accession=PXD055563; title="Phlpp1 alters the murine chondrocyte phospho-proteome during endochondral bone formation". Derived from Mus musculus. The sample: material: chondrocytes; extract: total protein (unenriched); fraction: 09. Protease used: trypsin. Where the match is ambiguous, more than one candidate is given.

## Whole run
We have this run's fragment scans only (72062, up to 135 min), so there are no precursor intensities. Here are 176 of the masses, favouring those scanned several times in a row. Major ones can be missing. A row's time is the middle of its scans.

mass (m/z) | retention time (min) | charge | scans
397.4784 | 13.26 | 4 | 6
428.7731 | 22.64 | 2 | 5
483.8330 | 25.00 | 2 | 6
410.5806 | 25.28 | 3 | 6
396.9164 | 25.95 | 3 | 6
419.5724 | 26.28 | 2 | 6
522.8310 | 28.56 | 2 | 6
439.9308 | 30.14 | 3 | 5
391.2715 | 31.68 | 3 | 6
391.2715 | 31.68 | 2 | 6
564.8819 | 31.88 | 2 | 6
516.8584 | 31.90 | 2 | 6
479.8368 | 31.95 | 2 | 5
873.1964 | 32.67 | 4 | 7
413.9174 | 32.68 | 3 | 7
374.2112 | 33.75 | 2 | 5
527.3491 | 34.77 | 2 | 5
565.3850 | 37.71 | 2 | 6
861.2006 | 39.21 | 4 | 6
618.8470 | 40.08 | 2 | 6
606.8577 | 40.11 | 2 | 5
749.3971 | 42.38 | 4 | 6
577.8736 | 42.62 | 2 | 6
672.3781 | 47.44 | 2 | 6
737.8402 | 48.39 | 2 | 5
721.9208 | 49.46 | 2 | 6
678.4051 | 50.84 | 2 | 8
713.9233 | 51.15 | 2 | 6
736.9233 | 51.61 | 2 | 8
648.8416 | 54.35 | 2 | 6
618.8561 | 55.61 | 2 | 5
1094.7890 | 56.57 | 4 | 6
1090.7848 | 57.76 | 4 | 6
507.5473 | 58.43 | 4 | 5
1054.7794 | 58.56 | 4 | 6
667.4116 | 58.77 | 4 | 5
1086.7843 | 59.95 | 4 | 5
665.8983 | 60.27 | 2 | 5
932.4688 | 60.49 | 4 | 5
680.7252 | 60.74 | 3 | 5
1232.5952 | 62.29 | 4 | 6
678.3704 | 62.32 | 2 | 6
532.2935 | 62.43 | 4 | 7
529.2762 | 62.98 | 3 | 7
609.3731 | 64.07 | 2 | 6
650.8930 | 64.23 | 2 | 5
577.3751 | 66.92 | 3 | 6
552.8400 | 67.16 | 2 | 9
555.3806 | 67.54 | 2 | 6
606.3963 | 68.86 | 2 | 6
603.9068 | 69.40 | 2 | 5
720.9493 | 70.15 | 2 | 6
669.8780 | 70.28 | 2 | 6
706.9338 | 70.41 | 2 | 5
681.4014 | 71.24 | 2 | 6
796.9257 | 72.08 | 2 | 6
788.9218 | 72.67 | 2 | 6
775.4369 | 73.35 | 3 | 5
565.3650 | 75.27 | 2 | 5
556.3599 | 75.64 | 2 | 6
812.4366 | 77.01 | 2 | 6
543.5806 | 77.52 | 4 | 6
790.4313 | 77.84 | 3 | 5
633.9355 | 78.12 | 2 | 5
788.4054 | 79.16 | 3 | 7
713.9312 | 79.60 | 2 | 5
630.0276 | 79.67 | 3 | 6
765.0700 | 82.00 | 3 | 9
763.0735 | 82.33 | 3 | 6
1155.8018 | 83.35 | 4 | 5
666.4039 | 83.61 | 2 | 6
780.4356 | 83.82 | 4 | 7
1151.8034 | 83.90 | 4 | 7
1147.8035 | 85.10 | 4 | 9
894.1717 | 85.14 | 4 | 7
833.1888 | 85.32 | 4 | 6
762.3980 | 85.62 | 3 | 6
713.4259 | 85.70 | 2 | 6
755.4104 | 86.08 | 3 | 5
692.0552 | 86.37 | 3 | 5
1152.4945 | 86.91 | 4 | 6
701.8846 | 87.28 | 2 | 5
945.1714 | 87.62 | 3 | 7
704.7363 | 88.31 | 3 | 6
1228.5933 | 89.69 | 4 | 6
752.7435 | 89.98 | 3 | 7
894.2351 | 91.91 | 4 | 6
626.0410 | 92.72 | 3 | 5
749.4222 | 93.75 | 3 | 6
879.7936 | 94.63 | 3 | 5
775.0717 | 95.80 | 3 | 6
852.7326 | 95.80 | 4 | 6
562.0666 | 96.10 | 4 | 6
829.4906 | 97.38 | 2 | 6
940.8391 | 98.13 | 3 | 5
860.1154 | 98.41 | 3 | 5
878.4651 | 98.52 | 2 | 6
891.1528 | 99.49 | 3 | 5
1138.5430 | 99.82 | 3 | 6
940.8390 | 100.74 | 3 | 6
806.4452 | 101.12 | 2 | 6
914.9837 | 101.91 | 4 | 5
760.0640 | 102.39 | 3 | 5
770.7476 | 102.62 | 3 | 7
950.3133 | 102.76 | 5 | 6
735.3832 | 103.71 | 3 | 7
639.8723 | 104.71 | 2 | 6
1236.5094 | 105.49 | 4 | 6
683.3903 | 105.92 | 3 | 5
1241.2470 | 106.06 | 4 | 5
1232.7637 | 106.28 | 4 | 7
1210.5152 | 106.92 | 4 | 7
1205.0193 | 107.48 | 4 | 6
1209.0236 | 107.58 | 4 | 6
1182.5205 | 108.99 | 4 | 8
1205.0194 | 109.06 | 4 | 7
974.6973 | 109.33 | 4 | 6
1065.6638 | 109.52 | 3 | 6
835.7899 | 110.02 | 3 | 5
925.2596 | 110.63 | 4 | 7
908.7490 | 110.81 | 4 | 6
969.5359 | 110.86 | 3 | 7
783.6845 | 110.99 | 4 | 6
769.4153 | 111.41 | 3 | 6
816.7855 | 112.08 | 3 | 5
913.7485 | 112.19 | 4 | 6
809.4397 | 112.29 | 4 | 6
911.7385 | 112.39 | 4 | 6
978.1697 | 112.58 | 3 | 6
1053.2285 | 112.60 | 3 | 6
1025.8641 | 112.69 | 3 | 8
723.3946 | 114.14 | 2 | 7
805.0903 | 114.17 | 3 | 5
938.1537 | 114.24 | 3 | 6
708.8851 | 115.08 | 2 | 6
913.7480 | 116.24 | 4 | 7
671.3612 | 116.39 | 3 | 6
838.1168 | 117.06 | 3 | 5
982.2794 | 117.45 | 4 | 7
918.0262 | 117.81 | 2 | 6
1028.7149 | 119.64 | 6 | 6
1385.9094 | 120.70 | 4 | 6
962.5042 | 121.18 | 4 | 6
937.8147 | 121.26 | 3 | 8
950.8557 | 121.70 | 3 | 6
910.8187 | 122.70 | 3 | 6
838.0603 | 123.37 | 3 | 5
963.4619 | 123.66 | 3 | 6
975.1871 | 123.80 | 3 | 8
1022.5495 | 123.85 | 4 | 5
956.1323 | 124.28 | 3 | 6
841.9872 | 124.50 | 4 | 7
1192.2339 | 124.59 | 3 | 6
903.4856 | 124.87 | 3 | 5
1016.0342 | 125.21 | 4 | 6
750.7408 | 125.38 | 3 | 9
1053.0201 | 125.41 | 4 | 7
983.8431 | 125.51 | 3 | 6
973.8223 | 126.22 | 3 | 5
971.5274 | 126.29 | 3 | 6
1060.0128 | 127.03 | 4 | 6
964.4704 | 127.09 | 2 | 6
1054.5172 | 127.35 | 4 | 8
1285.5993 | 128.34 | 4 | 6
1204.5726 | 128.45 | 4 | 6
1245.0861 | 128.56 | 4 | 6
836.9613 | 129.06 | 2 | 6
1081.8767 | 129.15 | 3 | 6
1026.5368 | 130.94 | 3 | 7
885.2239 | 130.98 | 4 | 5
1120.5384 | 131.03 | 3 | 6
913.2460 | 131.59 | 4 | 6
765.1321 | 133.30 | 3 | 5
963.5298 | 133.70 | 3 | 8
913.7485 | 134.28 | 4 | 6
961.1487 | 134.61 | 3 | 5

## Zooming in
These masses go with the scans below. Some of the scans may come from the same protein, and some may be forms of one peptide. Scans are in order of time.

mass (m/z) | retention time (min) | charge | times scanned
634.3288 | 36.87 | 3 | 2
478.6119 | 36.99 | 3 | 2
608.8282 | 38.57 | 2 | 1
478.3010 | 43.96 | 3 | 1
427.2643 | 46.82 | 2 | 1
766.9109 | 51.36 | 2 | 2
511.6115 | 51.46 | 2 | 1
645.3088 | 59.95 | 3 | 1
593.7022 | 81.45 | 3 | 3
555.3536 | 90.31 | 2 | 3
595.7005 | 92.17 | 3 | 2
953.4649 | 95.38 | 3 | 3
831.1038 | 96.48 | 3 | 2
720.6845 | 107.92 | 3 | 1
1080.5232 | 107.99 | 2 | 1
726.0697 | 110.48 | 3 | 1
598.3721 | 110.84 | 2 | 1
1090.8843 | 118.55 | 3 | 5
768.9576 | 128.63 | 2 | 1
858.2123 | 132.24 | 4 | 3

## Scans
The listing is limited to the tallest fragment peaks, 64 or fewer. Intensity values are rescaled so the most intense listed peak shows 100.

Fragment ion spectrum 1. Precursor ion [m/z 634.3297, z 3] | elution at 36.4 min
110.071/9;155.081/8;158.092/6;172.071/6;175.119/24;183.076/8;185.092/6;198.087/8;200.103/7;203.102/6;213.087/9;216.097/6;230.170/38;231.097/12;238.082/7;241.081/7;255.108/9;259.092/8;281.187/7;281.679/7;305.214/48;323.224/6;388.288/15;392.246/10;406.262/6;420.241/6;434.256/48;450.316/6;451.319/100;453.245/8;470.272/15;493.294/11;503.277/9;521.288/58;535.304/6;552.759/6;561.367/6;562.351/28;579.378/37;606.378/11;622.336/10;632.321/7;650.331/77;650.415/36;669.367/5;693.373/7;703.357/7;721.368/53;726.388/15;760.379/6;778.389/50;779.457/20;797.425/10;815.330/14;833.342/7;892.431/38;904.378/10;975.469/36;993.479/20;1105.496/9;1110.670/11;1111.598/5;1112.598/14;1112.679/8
Match: (tmtpro)-ESEAGNTEEAQK(tmtpro) (high, 99%)
Peak identities:
y1	451.32
y2	579.38
y3	650.42
y4	779.46
b1	434.26
b2	521.29
b3	650.33
b4	721.37
b5	778.39
b6	892.43
b7	993.48
y2-H2O	561.37
y2-NH3	562.35
y2-NH3++	281.68
b2-H2O	503.28
b3-H2O	632.32
b4-H2O	703.36
b5-H2O	760.38
b7-H2O	975.47
b8-NH3	1105.50
a1	406.26
a2	493.29
a3	622.34
a4	693.37
internal GN	172.07
internal NT-H2O	198.09
internal AQ	200.10
internal TE-CO	203.10
internal TE-H2O	213.09
internal NT	216.10
internal TE	231.10
internal EE-H2O	241.08
internal EE	259.09
cleaved tag	305.21

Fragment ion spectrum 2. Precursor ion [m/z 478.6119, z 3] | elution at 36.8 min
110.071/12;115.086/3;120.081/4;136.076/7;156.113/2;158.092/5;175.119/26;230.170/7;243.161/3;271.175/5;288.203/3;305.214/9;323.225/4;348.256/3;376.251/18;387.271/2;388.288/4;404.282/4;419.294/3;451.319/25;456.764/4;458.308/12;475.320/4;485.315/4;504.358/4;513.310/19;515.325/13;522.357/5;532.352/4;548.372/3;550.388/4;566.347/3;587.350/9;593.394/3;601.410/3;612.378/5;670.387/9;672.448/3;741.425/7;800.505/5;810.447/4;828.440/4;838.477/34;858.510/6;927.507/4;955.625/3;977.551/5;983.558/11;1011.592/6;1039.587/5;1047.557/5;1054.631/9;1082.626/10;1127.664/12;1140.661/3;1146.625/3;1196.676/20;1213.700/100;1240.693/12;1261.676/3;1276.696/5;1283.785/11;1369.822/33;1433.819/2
Match: (tmtpro)-ARPAM(ox)EAVIR (high, 99%)
Peak identities:
y1	175.12
y2	288.20
y3	387.27
y4	458.31
y5	587.35
b1	376.25
b2	532.35
b7	1047.56
b8	1146.63
y1-NH3	158.09
y2-NH3	271.18
y6-CH4SO	670.39
y7-CH4SO	741.43
y8-CH4SO	838.48
b2-NH3	515.33
b3-NH3	612.38
b7-CH4SO	983.56
b8-CH4SO	1082.63
a1	348.26
a2	504.36
a3	601.41
parent	1433.82
cleaved tag	305.21

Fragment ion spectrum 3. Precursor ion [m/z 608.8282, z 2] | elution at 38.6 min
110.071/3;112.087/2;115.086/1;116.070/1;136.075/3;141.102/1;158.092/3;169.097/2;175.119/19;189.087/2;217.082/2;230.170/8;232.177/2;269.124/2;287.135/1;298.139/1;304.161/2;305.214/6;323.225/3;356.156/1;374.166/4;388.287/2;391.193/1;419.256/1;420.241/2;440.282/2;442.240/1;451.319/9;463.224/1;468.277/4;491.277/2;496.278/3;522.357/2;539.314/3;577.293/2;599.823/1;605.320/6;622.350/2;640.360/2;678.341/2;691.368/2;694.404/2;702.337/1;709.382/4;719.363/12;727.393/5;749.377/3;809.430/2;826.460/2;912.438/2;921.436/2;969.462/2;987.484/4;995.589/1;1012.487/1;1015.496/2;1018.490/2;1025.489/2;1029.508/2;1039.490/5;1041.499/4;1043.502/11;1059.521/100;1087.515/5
Match: (tmtpro)-YATSVSER (high, 99%)
Peak identities:
y1	175.12
y2	304.16
y3	391.19
y5	577.29
y6	678.34
y7	749.38
b1	468.28
b2	539.31
b3	640.36
b4	727.39
b5	826.46
y1-NH3	158.09
y2-NH3	287.14
y3-NH3	374.17
b3-H2O	622.35
b4-H2O	709.38
a1	440.28
parent-H2O++	599.82
Imm-R-NH3	112.09
Imm-Y	136.08
cleaved tag	305.21

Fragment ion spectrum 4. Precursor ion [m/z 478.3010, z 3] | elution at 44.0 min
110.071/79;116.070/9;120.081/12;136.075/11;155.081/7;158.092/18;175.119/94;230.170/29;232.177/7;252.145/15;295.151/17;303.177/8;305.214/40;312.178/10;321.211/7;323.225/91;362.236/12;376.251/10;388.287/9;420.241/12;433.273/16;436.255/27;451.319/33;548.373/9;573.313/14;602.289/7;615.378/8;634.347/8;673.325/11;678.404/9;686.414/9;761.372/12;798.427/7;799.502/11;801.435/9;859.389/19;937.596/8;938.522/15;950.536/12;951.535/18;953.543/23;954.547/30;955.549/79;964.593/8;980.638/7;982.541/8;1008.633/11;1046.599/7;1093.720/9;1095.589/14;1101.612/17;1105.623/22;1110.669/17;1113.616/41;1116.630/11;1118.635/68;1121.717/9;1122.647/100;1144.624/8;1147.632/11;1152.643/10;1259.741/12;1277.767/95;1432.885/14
Match: unassigned

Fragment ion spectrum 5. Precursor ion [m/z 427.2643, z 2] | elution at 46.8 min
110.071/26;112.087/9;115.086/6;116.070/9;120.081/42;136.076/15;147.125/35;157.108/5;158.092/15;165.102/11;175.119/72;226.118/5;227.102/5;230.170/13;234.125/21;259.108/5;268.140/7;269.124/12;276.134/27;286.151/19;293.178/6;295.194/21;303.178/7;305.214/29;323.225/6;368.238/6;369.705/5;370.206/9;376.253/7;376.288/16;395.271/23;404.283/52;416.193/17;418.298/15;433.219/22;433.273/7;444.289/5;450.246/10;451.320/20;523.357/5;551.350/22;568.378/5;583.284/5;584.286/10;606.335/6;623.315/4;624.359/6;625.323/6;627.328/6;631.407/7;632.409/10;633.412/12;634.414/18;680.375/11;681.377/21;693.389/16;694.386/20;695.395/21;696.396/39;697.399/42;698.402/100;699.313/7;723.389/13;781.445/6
Match: unknown

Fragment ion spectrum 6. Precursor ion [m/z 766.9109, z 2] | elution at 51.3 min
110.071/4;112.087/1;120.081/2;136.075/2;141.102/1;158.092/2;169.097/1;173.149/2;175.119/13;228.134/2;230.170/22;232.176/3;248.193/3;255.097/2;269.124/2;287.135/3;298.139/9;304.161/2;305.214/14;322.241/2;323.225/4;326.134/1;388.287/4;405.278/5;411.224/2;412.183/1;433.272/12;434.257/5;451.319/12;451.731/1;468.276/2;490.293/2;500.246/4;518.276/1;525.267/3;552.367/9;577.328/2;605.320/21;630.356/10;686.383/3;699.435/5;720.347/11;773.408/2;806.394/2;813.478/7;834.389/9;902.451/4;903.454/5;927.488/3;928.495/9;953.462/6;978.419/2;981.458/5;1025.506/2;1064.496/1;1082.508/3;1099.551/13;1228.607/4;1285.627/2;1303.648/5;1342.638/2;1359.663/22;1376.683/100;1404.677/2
Match: (tmtpro)-QGDDNFTK(tmtpro) (high, 99%)
Peak identities:
y1	451.32
y2	552.37
y3	699.44
y4	813.48
b1	433.27
b2	490.29
b3	605.32
b4	720.35
b5	834.39
b6	981.46
b7	1082.51
b7-H2O	1064.50
a1	405.28
a3	577.33
a5	806.39
a6	953.46
Imm-F	120.08
cleaved tag	305.21
Probable co-eluting peptide: (tmtpro)-EGNPAEINVER [z=2] - y1 175.12, y2 304.16, y5 630.36, b5 773.41, b6 902.45, y8 927.49

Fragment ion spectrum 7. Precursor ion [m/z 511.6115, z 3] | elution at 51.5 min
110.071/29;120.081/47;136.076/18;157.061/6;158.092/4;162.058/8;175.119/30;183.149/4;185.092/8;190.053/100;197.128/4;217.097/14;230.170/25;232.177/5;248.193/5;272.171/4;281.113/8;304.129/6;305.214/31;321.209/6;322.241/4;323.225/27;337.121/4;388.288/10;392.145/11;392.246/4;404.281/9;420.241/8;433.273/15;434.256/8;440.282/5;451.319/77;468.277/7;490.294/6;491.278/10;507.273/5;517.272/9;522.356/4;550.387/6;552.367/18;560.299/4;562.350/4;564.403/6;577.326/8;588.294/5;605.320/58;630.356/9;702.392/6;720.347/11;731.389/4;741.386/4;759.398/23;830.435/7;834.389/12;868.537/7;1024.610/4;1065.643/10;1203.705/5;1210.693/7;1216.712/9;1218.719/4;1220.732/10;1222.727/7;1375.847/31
The same neutral mass as scan 6, in a different charge state and at about the same time. Shared peaks include that scan's b1, b2, b3, b4, b5, y1 and y2.
Match: (tmtpro)-QGDDNFTK(tmtpro) (high, 99%)
Peak identities:
y1	451.32
y2	552.37
b1	433.27
b2	490.29
b3	605.32
b4	720.35
b5	834.39
b3-NH3	588.29
a3	577.33
Imm-F	120.08
cleaved tag	305.21

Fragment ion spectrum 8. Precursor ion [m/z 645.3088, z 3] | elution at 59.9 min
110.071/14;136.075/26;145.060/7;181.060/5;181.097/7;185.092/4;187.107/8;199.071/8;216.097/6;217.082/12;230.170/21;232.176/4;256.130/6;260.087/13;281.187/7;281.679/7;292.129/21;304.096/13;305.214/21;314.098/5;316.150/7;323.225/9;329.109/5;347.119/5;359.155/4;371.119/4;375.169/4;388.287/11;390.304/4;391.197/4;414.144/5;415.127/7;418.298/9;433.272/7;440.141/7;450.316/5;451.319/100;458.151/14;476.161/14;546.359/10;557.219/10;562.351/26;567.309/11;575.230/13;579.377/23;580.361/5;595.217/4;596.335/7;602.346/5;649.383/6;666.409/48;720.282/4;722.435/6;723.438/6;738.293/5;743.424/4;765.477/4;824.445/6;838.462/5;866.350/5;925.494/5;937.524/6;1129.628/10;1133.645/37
Match: SGDSEVYQMGDVSQK(tmtpro) (high, 99%)
Peak identities:
y1	451.32
y2	579.38
y3	666.41
y4	765.48
y6	937.52
b2	145.06
b3	260.09
b4	347.12
b5	476.16
b6	575.23
b7	738.29
b8	866.35
y2-NH3	562.35
y2-NH3++	281.68
y3-NH3	649.38
b4-H2O	329.11
b5-H2O	458.15
b6-H2O	557.22
b7-H2O	720.28
internal VS	187.11
internal SE-H2O	199.07
internal SQ	216.10
internal SE	217.08
internal YQ	292.13
internal MGD	304.10
internal SEV	316.15
internal GDVS	359.16
internal VYQ	391.20
Imm-Y	136.08
cleaved tag	305.21

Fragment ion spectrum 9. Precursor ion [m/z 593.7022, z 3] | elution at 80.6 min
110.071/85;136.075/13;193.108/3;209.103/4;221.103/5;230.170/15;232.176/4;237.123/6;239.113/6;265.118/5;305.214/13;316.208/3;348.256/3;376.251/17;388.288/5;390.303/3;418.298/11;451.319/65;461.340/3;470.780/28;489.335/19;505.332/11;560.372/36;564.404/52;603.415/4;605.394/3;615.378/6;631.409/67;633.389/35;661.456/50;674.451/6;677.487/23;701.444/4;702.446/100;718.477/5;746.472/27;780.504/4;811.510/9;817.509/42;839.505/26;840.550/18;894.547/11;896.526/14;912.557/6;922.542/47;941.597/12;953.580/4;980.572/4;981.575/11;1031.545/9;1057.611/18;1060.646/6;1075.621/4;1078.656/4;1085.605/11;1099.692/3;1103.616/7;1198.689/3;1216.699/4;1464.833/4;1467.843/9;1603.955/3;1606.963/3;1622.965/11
Match: (tmtpro)-LSQLAYHPLK(tmtpro) selected as M+1 (high, 99%)
Peak identities:
y1	451.32
y2	564.40
y3	661.46
b1	418.30
b2	505.33
b3	633.39
b4	746.47
b5	817.51
b6	980.57
y4-H2O	780.50
b3-H2O	615.38
a1	390.30
a3	605.39
a4	718.48
Imm-H	110.07
Imm-Y	136.08
cleaved tag	305.21
b6 M+1	981.58

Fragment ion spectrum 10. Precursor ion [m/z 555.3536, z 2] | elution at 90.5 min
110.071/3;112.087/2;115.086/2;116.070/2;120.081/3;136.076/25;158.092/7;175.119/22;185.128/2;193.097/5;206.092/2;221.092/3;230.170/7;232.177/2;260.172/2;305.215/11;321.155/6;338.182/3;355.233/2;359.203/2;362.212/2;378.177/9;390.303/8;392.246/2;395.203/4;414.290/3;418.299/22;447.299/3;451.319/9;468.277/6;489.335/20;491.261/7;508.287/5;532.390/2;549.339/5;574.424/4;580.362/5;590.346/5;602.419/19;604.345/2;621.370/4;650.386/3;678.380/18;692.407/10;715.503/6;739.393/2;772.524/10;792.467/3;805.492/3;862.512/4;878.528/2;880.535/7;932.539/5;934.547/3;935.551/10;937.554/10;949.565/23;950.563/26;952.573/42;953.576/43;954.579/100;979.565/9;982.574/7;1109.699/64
Match: (tmtpro)-IAILGYR (fairly high, 90%); or (tmtpro)-LAILGYR (very low, 5%)
Peak identities for the leading candidate:
y1	175.12
y2	338.18
y3	395.20
y4	508.29
y5	621.37
y6	692.41
b1	418.30
b2	489.34
b3	602.42
b4	715.50
b5	772.52
y1-NH3	158.09
y2-NH3	321.16
y3-NH3	378.18
y4-NH3	491.26
y5-NH3	604.35
a1	390.30
a3	574.42
parent	1109.70
internal AILG	355.23
Imm-R-NH3	112.09
Imm-Y	136.08
cleaved tag	305.22

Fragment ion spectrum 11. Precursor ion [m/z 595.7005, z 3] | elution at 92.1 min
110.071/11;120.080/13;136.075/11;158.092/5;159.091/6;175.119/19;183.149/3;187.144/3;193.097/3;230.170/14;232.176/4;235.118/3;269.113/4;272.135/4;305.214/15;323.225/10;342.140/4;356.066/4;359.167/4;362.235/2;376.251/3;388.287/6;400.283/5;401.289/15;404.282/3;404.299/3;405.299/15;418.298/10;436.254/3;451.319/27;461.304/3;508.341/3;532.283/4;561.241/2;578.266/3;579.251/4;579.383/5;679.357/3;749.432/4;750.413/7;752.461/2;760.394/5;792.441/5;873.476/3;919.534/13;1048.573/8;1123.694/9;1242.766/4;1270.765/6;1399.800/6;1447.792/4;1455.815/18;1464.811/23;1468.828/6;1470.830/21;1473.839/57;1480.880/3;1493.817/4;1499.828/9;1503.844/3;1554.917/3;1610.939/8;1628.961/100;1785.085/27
Match: (tmtpro)-K(tmtpro)EGLSFLGGLR (fairly high, 90%)
Peak identities:
y1	175.12
y7	749.43
y9	919.53
y10	1048.57
b5	1123.69
b6	1270.77
y1-NH3	158.09
a6	1242.77
parent	1785.09
Imm-F	120.08
cleaved tag	305.21

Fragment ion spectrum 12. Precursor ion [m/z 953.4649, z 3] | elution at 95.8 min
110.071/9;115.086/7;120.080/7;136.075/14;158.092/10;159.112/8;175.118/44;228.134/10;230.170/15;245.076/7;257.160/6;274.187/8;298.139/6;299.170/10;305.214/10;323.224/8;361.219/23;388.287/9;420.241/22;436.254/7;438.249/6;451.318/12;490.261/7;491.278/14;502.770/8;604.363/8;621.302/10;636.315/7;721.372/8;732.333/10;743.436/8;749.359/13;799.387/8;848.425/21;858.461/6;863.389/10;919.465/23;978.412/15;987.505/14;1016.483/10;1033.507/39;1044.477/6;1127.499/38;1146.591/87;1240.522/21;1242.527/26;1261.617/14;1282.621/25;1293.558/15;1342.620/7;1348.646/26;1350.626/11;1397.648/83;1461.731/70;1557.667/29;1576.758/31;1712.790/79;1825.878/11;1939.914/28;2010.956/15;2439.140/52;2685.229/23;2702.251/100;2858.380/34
Match: (tmtpro)-DALRDEYDDLSDLNAVQMESVR (high, 99%)
Peak identities:
y1	175.12
y2	274.19
y3	361.22
y4	490.26
y5	621.30
y6	749.36
y7	848.43
y8	919.47
y9	1033.51
y10	1146.59
y11	1261.62
y12	1348.65
y13	1461.73
y14	1576.76
y21	2439.14
b1	420.24
b2	491.28
b3	604.36
b5++	438.25
b6++	502.77
b8	1282.62
b9	1397.65
b11++	799.39
b12	1712.79
b13	1825.88
b14	1939.91
b15	2010.96
y1-NH3	158.09
y2-NH3	257.16
y6-NH3	732.33
y9-NH3	1016.48
b4-NH3	743.44
b5-NH3	858.46
b6-NH3	987.51
parent	2858.38
internal LN	228.13
internal DE	245.08
internal LNA	299.17
Imm-Y	136.08
cleaved tag	305.21

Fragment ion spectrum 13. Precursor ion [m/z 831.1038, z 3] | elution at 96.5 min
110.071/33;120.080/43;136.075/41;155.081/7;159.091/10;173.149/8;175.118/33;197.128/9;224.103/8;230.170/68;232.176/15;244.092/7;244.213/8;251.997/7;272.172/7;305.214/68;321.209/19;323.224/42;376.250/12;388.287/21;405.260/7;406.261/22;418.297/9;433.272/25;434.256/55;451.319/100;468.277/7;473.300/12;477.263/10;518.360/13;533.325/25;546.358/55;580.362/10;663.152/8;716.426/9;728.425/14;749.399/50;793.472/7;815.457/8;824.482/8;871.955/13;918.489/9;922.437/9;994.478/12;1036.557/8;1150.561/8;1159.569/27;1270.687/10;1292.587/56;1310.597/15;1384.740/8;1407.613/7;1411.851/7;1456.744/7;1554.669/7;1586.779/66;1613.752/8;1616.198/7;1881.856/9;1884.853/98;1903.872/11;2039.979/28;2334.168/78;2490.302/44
Match: (tmtpro)-EVTDMNLNVINEGGIDK(tmtpro) with a sodium ion in place of a proton (+21.982 Da); the site is not settled (fairly high, 90%)
Peak identities:
y1	451.32
y5	815.46
y9	1270.69
y10	1384.74
y13++	871.96
b1	434.26
b2	533.33
b4	749.40
b6	994.48
a1	406.26
internal EGG	244.09
cleaved tag	305.21

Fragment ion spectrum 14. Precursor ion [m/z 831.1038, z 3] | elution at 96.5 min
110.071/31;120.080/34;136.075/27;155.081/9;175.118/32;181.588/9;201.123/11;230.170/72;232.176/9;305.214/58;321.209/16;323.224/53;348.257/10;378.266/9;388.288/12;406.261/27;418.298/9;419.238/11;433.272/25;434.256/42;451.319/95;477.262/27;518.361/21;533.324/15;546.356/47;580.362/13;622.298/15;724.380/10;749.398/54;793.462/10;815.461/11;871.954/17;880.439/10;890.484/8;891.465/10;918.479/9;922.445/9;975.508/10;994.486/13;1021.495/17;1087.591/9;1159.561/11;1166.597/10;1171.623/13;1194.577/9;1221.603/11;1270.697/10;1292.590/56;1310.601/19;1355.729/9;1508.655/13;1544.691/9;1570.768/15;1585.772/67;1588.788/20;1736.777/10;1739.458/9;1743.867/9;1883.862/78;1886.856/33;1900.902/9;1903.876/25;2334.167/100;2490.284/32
The same precursor as scan 13 and at about the same time. Recurring here: scan 13's b1, b2, b4, b6, y1, y5, y9 and y13++.
Match: (tmtpro)-EVTDMNLNVINEGGIDK(tmtpro) plus a sodium ion in place of a proton (+21.982 Da), site not determined (fairly high, 90%)
Peak identities:
y1	451.32
y5	815.46
y8	1171.62
y9	1270.70
y13++	871.95
b1	434.26
b2	533.32
b4	749.40
b5	880.44
b6	994.49
b8	1221.60
a1	406.26
cleaved tag	305.21

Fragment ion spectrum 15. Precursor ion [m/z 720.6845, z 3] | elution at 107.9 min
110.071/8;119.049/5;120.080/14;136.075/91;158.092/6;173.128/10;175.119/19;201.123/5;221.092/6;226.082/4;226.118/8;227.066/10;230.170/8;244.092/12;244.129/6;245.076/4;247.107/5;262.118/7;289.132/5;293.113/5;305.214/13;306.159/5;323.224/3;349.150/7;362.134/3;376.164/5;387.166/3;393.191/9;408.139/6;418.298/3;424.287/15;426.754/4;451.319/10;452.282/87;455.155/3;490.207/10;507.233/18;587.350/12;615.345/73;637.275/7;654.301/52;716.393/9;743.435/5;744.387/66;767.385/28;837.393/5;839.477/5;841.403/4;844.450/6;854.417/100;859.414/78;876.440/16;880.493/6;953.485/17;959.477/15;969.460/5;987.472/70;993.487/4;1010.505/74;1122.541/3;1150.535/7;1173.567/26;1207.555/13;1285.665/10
Match: (tmtpro)-FYEDQYGVSLFNSMR (high, 99%)
Peak identities:
y1	175.12
y2	306.16
y3	393.19
y4	507.23
y5	654.30
y6	767.39
y7	854.42
y8	953.49
y9	1010.51
y10	1173.57
b1	452.28
b2	615.35
b3	744.39
b4	859.41
b5	987.47
b6	1150.54
b7	1207.56
y1-NH3	158.09
y2-NH3	289.13
y3-NH3	376.16
y4-NH3	490.21
y5-NH3	637.28
y7-NH3	837.39
y9-NH3	993.49
b4-H2O	841.40
b5-H2O	969.46
a1	424.29
a2	587.35
a3	716.39
a5	959.48
a6	1122.54
internal SL-CO	173.13
internal SL	201.12
internal YG	221.09
internal GVS-H2O	226.12
internal ED-H2O	227.07
internal DQ	244.09
internal GVS	244.13
internal ED	245.08
internal FN	262.12
internal YE	293.11
internal QYG	349.15
internal YED	408.14
Imm-F	120.08
Imm-Y	136.08
cleaved tag	305.21

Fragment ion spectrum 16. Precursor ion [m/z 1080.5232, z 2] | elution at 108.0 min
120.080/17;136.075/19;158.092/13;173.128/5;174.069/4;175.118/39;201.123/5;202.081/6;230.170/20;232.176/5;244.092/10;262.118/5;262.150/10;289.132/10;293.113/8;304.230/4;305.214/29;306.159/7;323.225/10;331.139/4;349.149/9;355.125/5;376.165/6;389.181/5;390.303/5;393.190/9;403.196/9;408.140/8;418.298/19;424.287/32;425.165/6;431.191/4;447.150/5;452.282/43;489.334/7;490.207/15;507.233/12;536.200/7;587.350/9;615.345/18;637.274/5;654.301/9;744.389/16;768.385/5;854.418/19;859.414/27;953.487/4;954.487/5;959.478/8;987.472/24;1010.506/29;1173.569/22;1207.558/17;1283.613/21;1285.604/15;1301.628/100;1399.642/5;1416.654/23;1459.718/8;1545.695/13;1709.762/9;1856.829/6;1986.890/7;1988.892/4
Same neutral mass as scan 15, in a different charge state and at about the same time. Shared peaks include scan 15's y2, y3, y4, y5, y7, y8, y9 and y10.
Match: (tmtpro)-FYEDQYGVSLFNSMR (high, 99%)
Peak identities:
y1	175.12
y2	306.16
y3	393.19
y4	507.23
y5	654.30
y7	854.42
y8	953.49
y9	1010.51
y10	1173.57
y11	1301.63
y12	1416.65
y13	1545.70
b1	452.28
b2	615.35
b3	744.39
b4	859.41
b5	987.47
b7	1207.56
y1-NH3	158.09
y2-NH3	289.13
y3-NH3	376.17
y4-NH3	490.21
y5-NH3	637.27
y11-H2O	1283.61
a1	424.29
a2	587.35
a5	959.48
internal SL-CO	173.13
internal SL	201.12
internal NS	202.08
internal DQ	244.09
internal FN	262.12
internal YE	293.11
internal QYG	349.15
internal YED	408.14
internal YEDQ	536.20
Imm-F	120.08
Imm-Y	136.08
cleaved tag	305.21
y8 M+1	954.49

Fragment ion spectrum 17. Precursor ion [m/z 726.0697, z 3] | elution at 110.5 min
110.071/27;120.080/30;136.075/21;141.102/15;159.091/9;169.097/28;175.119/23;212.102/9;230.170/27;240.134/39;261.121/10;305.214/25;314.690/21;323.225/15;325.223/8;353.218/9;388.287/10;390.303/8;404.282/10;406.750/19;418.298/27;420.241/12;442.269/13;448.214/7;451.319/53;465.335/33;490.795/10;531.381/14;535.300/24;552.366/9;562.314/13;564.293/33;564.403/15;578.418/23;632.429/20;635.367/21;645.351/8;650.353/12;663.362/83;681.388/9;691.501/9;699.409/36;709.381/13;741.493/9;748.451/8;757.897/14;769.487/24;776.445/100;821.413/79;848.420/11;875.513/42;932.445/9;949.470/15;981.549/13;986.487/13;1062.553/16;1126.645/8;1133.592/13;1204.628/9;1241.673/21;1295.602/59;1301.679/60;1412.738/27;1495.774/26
Match: (tmtpro)-DGSVLVPAALQPYLGTDR (high, 99%)
Peak identities:
y1	175.12
y4	448.21
y7	821.41
y8	949.47
y9	1062.55
y10	1133.59
y11	1204.63
y12	1301.68
b1	420.24
b3	564.29
b4	663.36
b5	776.45
b6	875.51
y8-NH3	932.45
b4-H2O	645.35
a4	635.37
a5	748.45
internal PAA	240.13
internal PAAL	353.22
Imm-Y	136.08
cleaved tag	305.21

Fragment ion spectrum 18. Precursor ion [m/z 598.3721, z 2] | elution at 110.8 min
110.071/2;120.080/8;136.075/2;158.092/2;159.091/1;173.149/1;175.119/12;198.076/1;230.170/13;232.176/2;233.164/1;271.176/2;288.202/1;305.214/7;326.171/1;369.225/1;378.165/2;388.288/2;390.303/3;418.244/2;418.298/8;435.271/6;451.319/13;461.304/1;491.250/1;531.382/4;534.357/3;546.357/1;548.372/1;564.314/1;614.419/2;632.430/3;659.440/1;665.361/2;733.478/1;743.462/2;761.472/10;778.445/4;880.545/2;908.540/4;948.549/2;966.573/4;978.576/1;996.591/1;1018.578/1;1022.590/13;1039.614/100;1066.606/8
Match: (tmtpro)-ILTEFLR (high, 99%)
Peak identities:
y1	175.12
y2	288.20
y3	435.27
y4	564.31
y5	665.36
y6	778.45
b1	418.30
b2	531.38
b3	632.43
b4	761.47
b5	908.54
y1-NH3	158.09
y2-NH3	271.18
y3-NH3	418.24
b3-H2O	614.42
b4-H2O	743.46
a1	390.30
a4	733.48
a5	880.55
internal TEF	378.17
internal LTEF	491.25
Imm-F	120.08
cleaved tag	305.21

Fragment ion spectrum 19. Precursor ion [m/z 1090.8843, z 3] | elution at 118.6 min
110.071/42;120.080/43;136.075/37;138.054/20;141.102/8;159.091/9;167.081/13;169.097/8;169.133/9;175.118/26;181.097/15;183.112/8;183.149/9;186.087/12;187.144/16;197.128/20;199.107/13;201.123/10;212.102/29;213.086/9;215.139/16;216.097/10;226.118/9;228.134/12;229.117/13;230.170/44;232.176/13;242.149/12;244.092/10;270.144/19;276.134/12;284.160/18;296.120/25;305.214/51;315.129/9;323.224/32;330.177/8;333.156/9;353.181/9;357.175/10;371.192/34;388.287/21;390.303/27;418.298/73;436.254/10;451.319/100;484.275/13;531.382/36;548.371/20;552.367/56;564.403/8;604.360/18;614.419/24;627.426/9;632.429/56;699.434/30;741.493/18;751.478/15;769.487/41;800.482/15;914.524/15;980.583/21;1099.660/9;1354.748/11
Match: SSLTIQFVEGQFVDSYDPTIENTFTK(tmtpro) (low, 60%)
Peak identities:
y1	451.32
y2	552.37
y3	699.43
y4	800.48
y5	914.52
y9	1354.75
b3-H2O	270.14
b4-H2O	371.19
b5-H2O	484.28
internal EGQ	315.13
internal GQF	333.16
internal IEN	357.18
Imm-F	120.08
Imm-Y	136.08
cleaved tag	305.21

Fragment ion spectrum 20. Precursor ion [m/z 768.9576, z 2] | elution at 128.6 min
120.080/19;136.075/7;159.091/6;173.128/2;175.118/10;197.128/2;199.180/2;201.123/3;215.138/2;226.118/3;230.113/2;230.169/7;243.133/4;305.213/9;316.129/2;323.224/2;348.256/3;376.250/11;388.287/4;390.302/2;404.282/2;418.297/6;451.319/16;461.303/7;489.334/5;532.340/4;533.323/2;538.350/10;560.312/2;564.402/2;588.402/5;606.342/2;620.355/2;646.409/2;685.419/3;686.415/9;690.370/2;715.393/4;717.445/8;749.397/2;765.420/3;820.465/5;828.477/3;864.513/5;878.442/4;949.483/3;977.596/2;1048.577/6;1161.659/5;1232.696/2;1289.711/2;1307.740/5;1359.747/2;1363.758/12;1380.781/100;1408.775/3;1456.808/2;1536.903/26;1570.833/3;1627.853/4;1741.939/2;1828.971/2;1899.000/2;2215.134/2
Match: (tmtpro)-AIVEFLSNLAR (high, 99%)
Peak identities:
y1	175.12
y5	560.31
y7	820.47
y9	1048.58
y10	1161.66
b1	376.25
b2	489.33
b3	588.40
b4	717.45
b5	864.51
b6	977.60
a1	348.26
parent	1536.90
Imm-F	120.08
cleaved tag	305.21

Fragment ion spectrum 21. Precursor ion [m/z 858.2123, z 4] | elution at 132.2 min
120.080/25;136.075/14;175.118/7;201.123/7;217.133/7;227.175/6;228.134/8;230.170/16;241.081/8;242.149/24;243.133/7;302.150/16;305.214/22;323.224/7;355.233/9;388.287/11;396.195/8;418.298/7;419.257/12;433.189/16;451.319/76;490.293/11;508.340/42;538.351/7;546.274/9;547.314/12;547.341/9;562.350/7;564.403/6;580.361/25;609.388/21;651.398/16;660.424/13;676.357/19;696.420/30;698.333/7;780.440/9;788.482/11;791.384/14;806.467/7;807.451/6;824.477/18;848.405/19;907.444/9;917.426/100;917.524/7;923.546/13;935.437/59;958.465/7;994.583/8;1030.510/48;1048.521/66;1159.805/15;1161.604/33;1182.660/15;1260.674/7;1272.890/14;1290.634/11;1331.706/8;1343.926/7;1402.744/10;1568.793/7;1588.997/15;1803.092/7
Match: (tmtpro)-NAGENGSLLVAAPFGMLSTISTAVQSTGK(tmtpro) (fairly high, 90%)
Peak identities:
y1	451.32
y2	508.34
y3	609.39
y4	696.42
y5	824.48
y6	923.55
y7	994.58
y9	1182.66
b1	419.26
b2	490.29
b3	547.31
b4	676.36
y5-H2O	806.47
y5-NH3	807.45
b7-NH3	917.43
b8-NH3	1030.51
internal SL	201.12
internal LL	227.18
internal VQ	228.13
internal VAA	242.15
internal PFG	302.15
internal LVAA	355.23
internal PFGM	433.19
internal PFGML	546.27
Imm-F	120.08
cleaved tag	305.21

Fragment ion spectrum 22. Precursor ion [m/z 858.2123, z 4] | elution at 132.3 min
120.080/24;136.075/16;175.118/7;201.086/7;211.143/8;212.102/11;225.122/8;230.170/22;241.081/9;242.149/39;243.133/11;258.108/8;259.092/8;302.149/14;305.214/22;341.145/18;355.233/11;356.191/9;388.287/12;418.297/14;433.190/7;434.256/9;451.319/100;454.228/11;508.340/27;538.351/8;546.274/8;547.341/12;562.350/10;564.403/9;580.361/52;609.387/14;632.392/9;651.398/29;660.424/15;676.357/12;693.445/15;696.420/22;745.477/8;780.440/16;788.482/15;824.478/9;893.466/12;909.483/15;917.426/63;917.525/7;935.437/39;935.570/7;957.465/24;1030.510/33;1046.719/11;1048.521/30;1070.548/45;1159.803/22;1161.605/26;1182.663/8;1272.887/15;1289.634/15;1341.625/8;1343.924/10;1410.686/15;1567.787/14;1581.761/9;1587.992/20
The same precursor as scan 21 and at about the same time. The peaks in common include scan 21's b4, y1, y2, y3, y4, y5 and y9.
Match: (tmtpro)-NAGENGSLLVAAPFGMLSTISTAVQSTGK(tmtpro) (fairly high, 90%)
Peak identities:
y1	451.32
y2	508.34
y3	609.39
y4	696.42
y5	824.48
y9	1182.66
b4	676.36
b7-NH3	917.43
b8-NH3	1030.51
internal VAA	242.15
internal AGE	258.11
internal PFG	302.15
internal LVAA	355.23
internal PFGM	433.19
internal PFGML	546.27
Imm-F	120.08
cleaved tag	305.21

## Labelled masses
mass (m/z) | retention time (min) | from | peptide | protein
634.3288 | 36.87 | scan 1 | (tmtpro)-ESEAGNTEEAQK(tmtpro) | Fam114a2
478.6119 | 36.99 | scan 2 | (tmtpro)-ARPAM(ox)EAVIR | Niban2
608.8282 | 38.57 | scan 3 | (tmtpro)-YATSVSER | Rab11fip1
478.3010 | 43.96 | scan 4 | not assigned | -
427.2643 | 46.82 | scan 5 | not assigned | -
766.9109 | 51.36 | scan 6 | (tmtpro)-QGDDNFTK(tmtpro) | Fam114a2
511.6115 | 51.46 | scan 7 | (tmtpro)-QGDDNFTK(tmtpro) | Fam114a2
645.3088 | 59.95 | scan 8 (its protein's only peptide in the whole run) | SGDSEVYQMGDVSQK(tmtpro) | Ssbp1 (rests on one peptide)
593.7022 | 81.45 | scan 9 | (tmtpro)-LSQLAYHPLK(tmtpro) selected as M+1 | Niban2
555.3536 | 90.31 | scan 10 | (tmtpro)-IAILGYR | Rheb (or a close relative)
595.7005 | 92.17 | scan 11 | (tmtpro)-K(tmtpro)EGLSFLGGLR | Rab11fip1
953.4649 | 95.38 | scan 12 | (tmtpro)-DALRDEYDDLSDLNAVQMESVR | Pgrmc2
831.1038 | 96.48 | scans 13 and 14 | (tmtpro)-EVTDMNLNVINEGGIDK(tmtpro) with a sodium ion in place of a proton (+21.982 Da) (unlocalised) | Niban2
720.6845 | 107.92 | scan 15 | (tmtpro)-FYEDQYGVSLFNSMR | Niban2
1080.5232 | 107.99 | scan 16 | (tmtpro)-FYEDQYGVSLFNSMR | Niban2
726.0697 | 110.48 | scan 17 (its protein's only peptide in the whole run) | (tmtpro)-DGSVLVPAALQPYLGTDR | Sars2 (rests on one peptide)
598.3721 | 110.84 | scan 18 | (tmtpro)-ILTEFLR | Niban2
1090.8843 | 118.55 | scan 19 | SSLTIQFVEGQFVDSYDPTIENTFTK(tmtpro) (uncertain) | Rheb, if the peptide is right
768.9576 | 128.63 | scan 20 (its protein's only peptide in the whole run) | (tmtpro)-AIVEFLSNLAR | Chaf1b (rests on one peptide)
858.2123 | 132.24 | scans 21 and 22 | (tmtpro)-NAGENGSLLVAAPFGMLSTISTAVQSTGK(tmtpro) | Fam114a2

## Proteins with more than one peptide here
- Scans 1, 6, 7, 21 and 22: 3 peptides of Protein FAM114A2 (Fam114a2, Q8VE88). These scans cover residues 135-163, 300-307 and 353-364 of its 497 residues.
- Scans 2, 9, 13, 14, 15, 16 and 18: 5 peptides of Protein Niban 2 (Niban2, Q8R1F1). These scans cover residues 24-45, 297-306, 368-384 and 392-401 of its 749 residues.
- Scans 3 and 11: 2 peptides of Rab11 family-interacting protein 1 (Rab11fip1, Q9D620). These scans cover residues 52-59 and 297-307 of its 645 residues.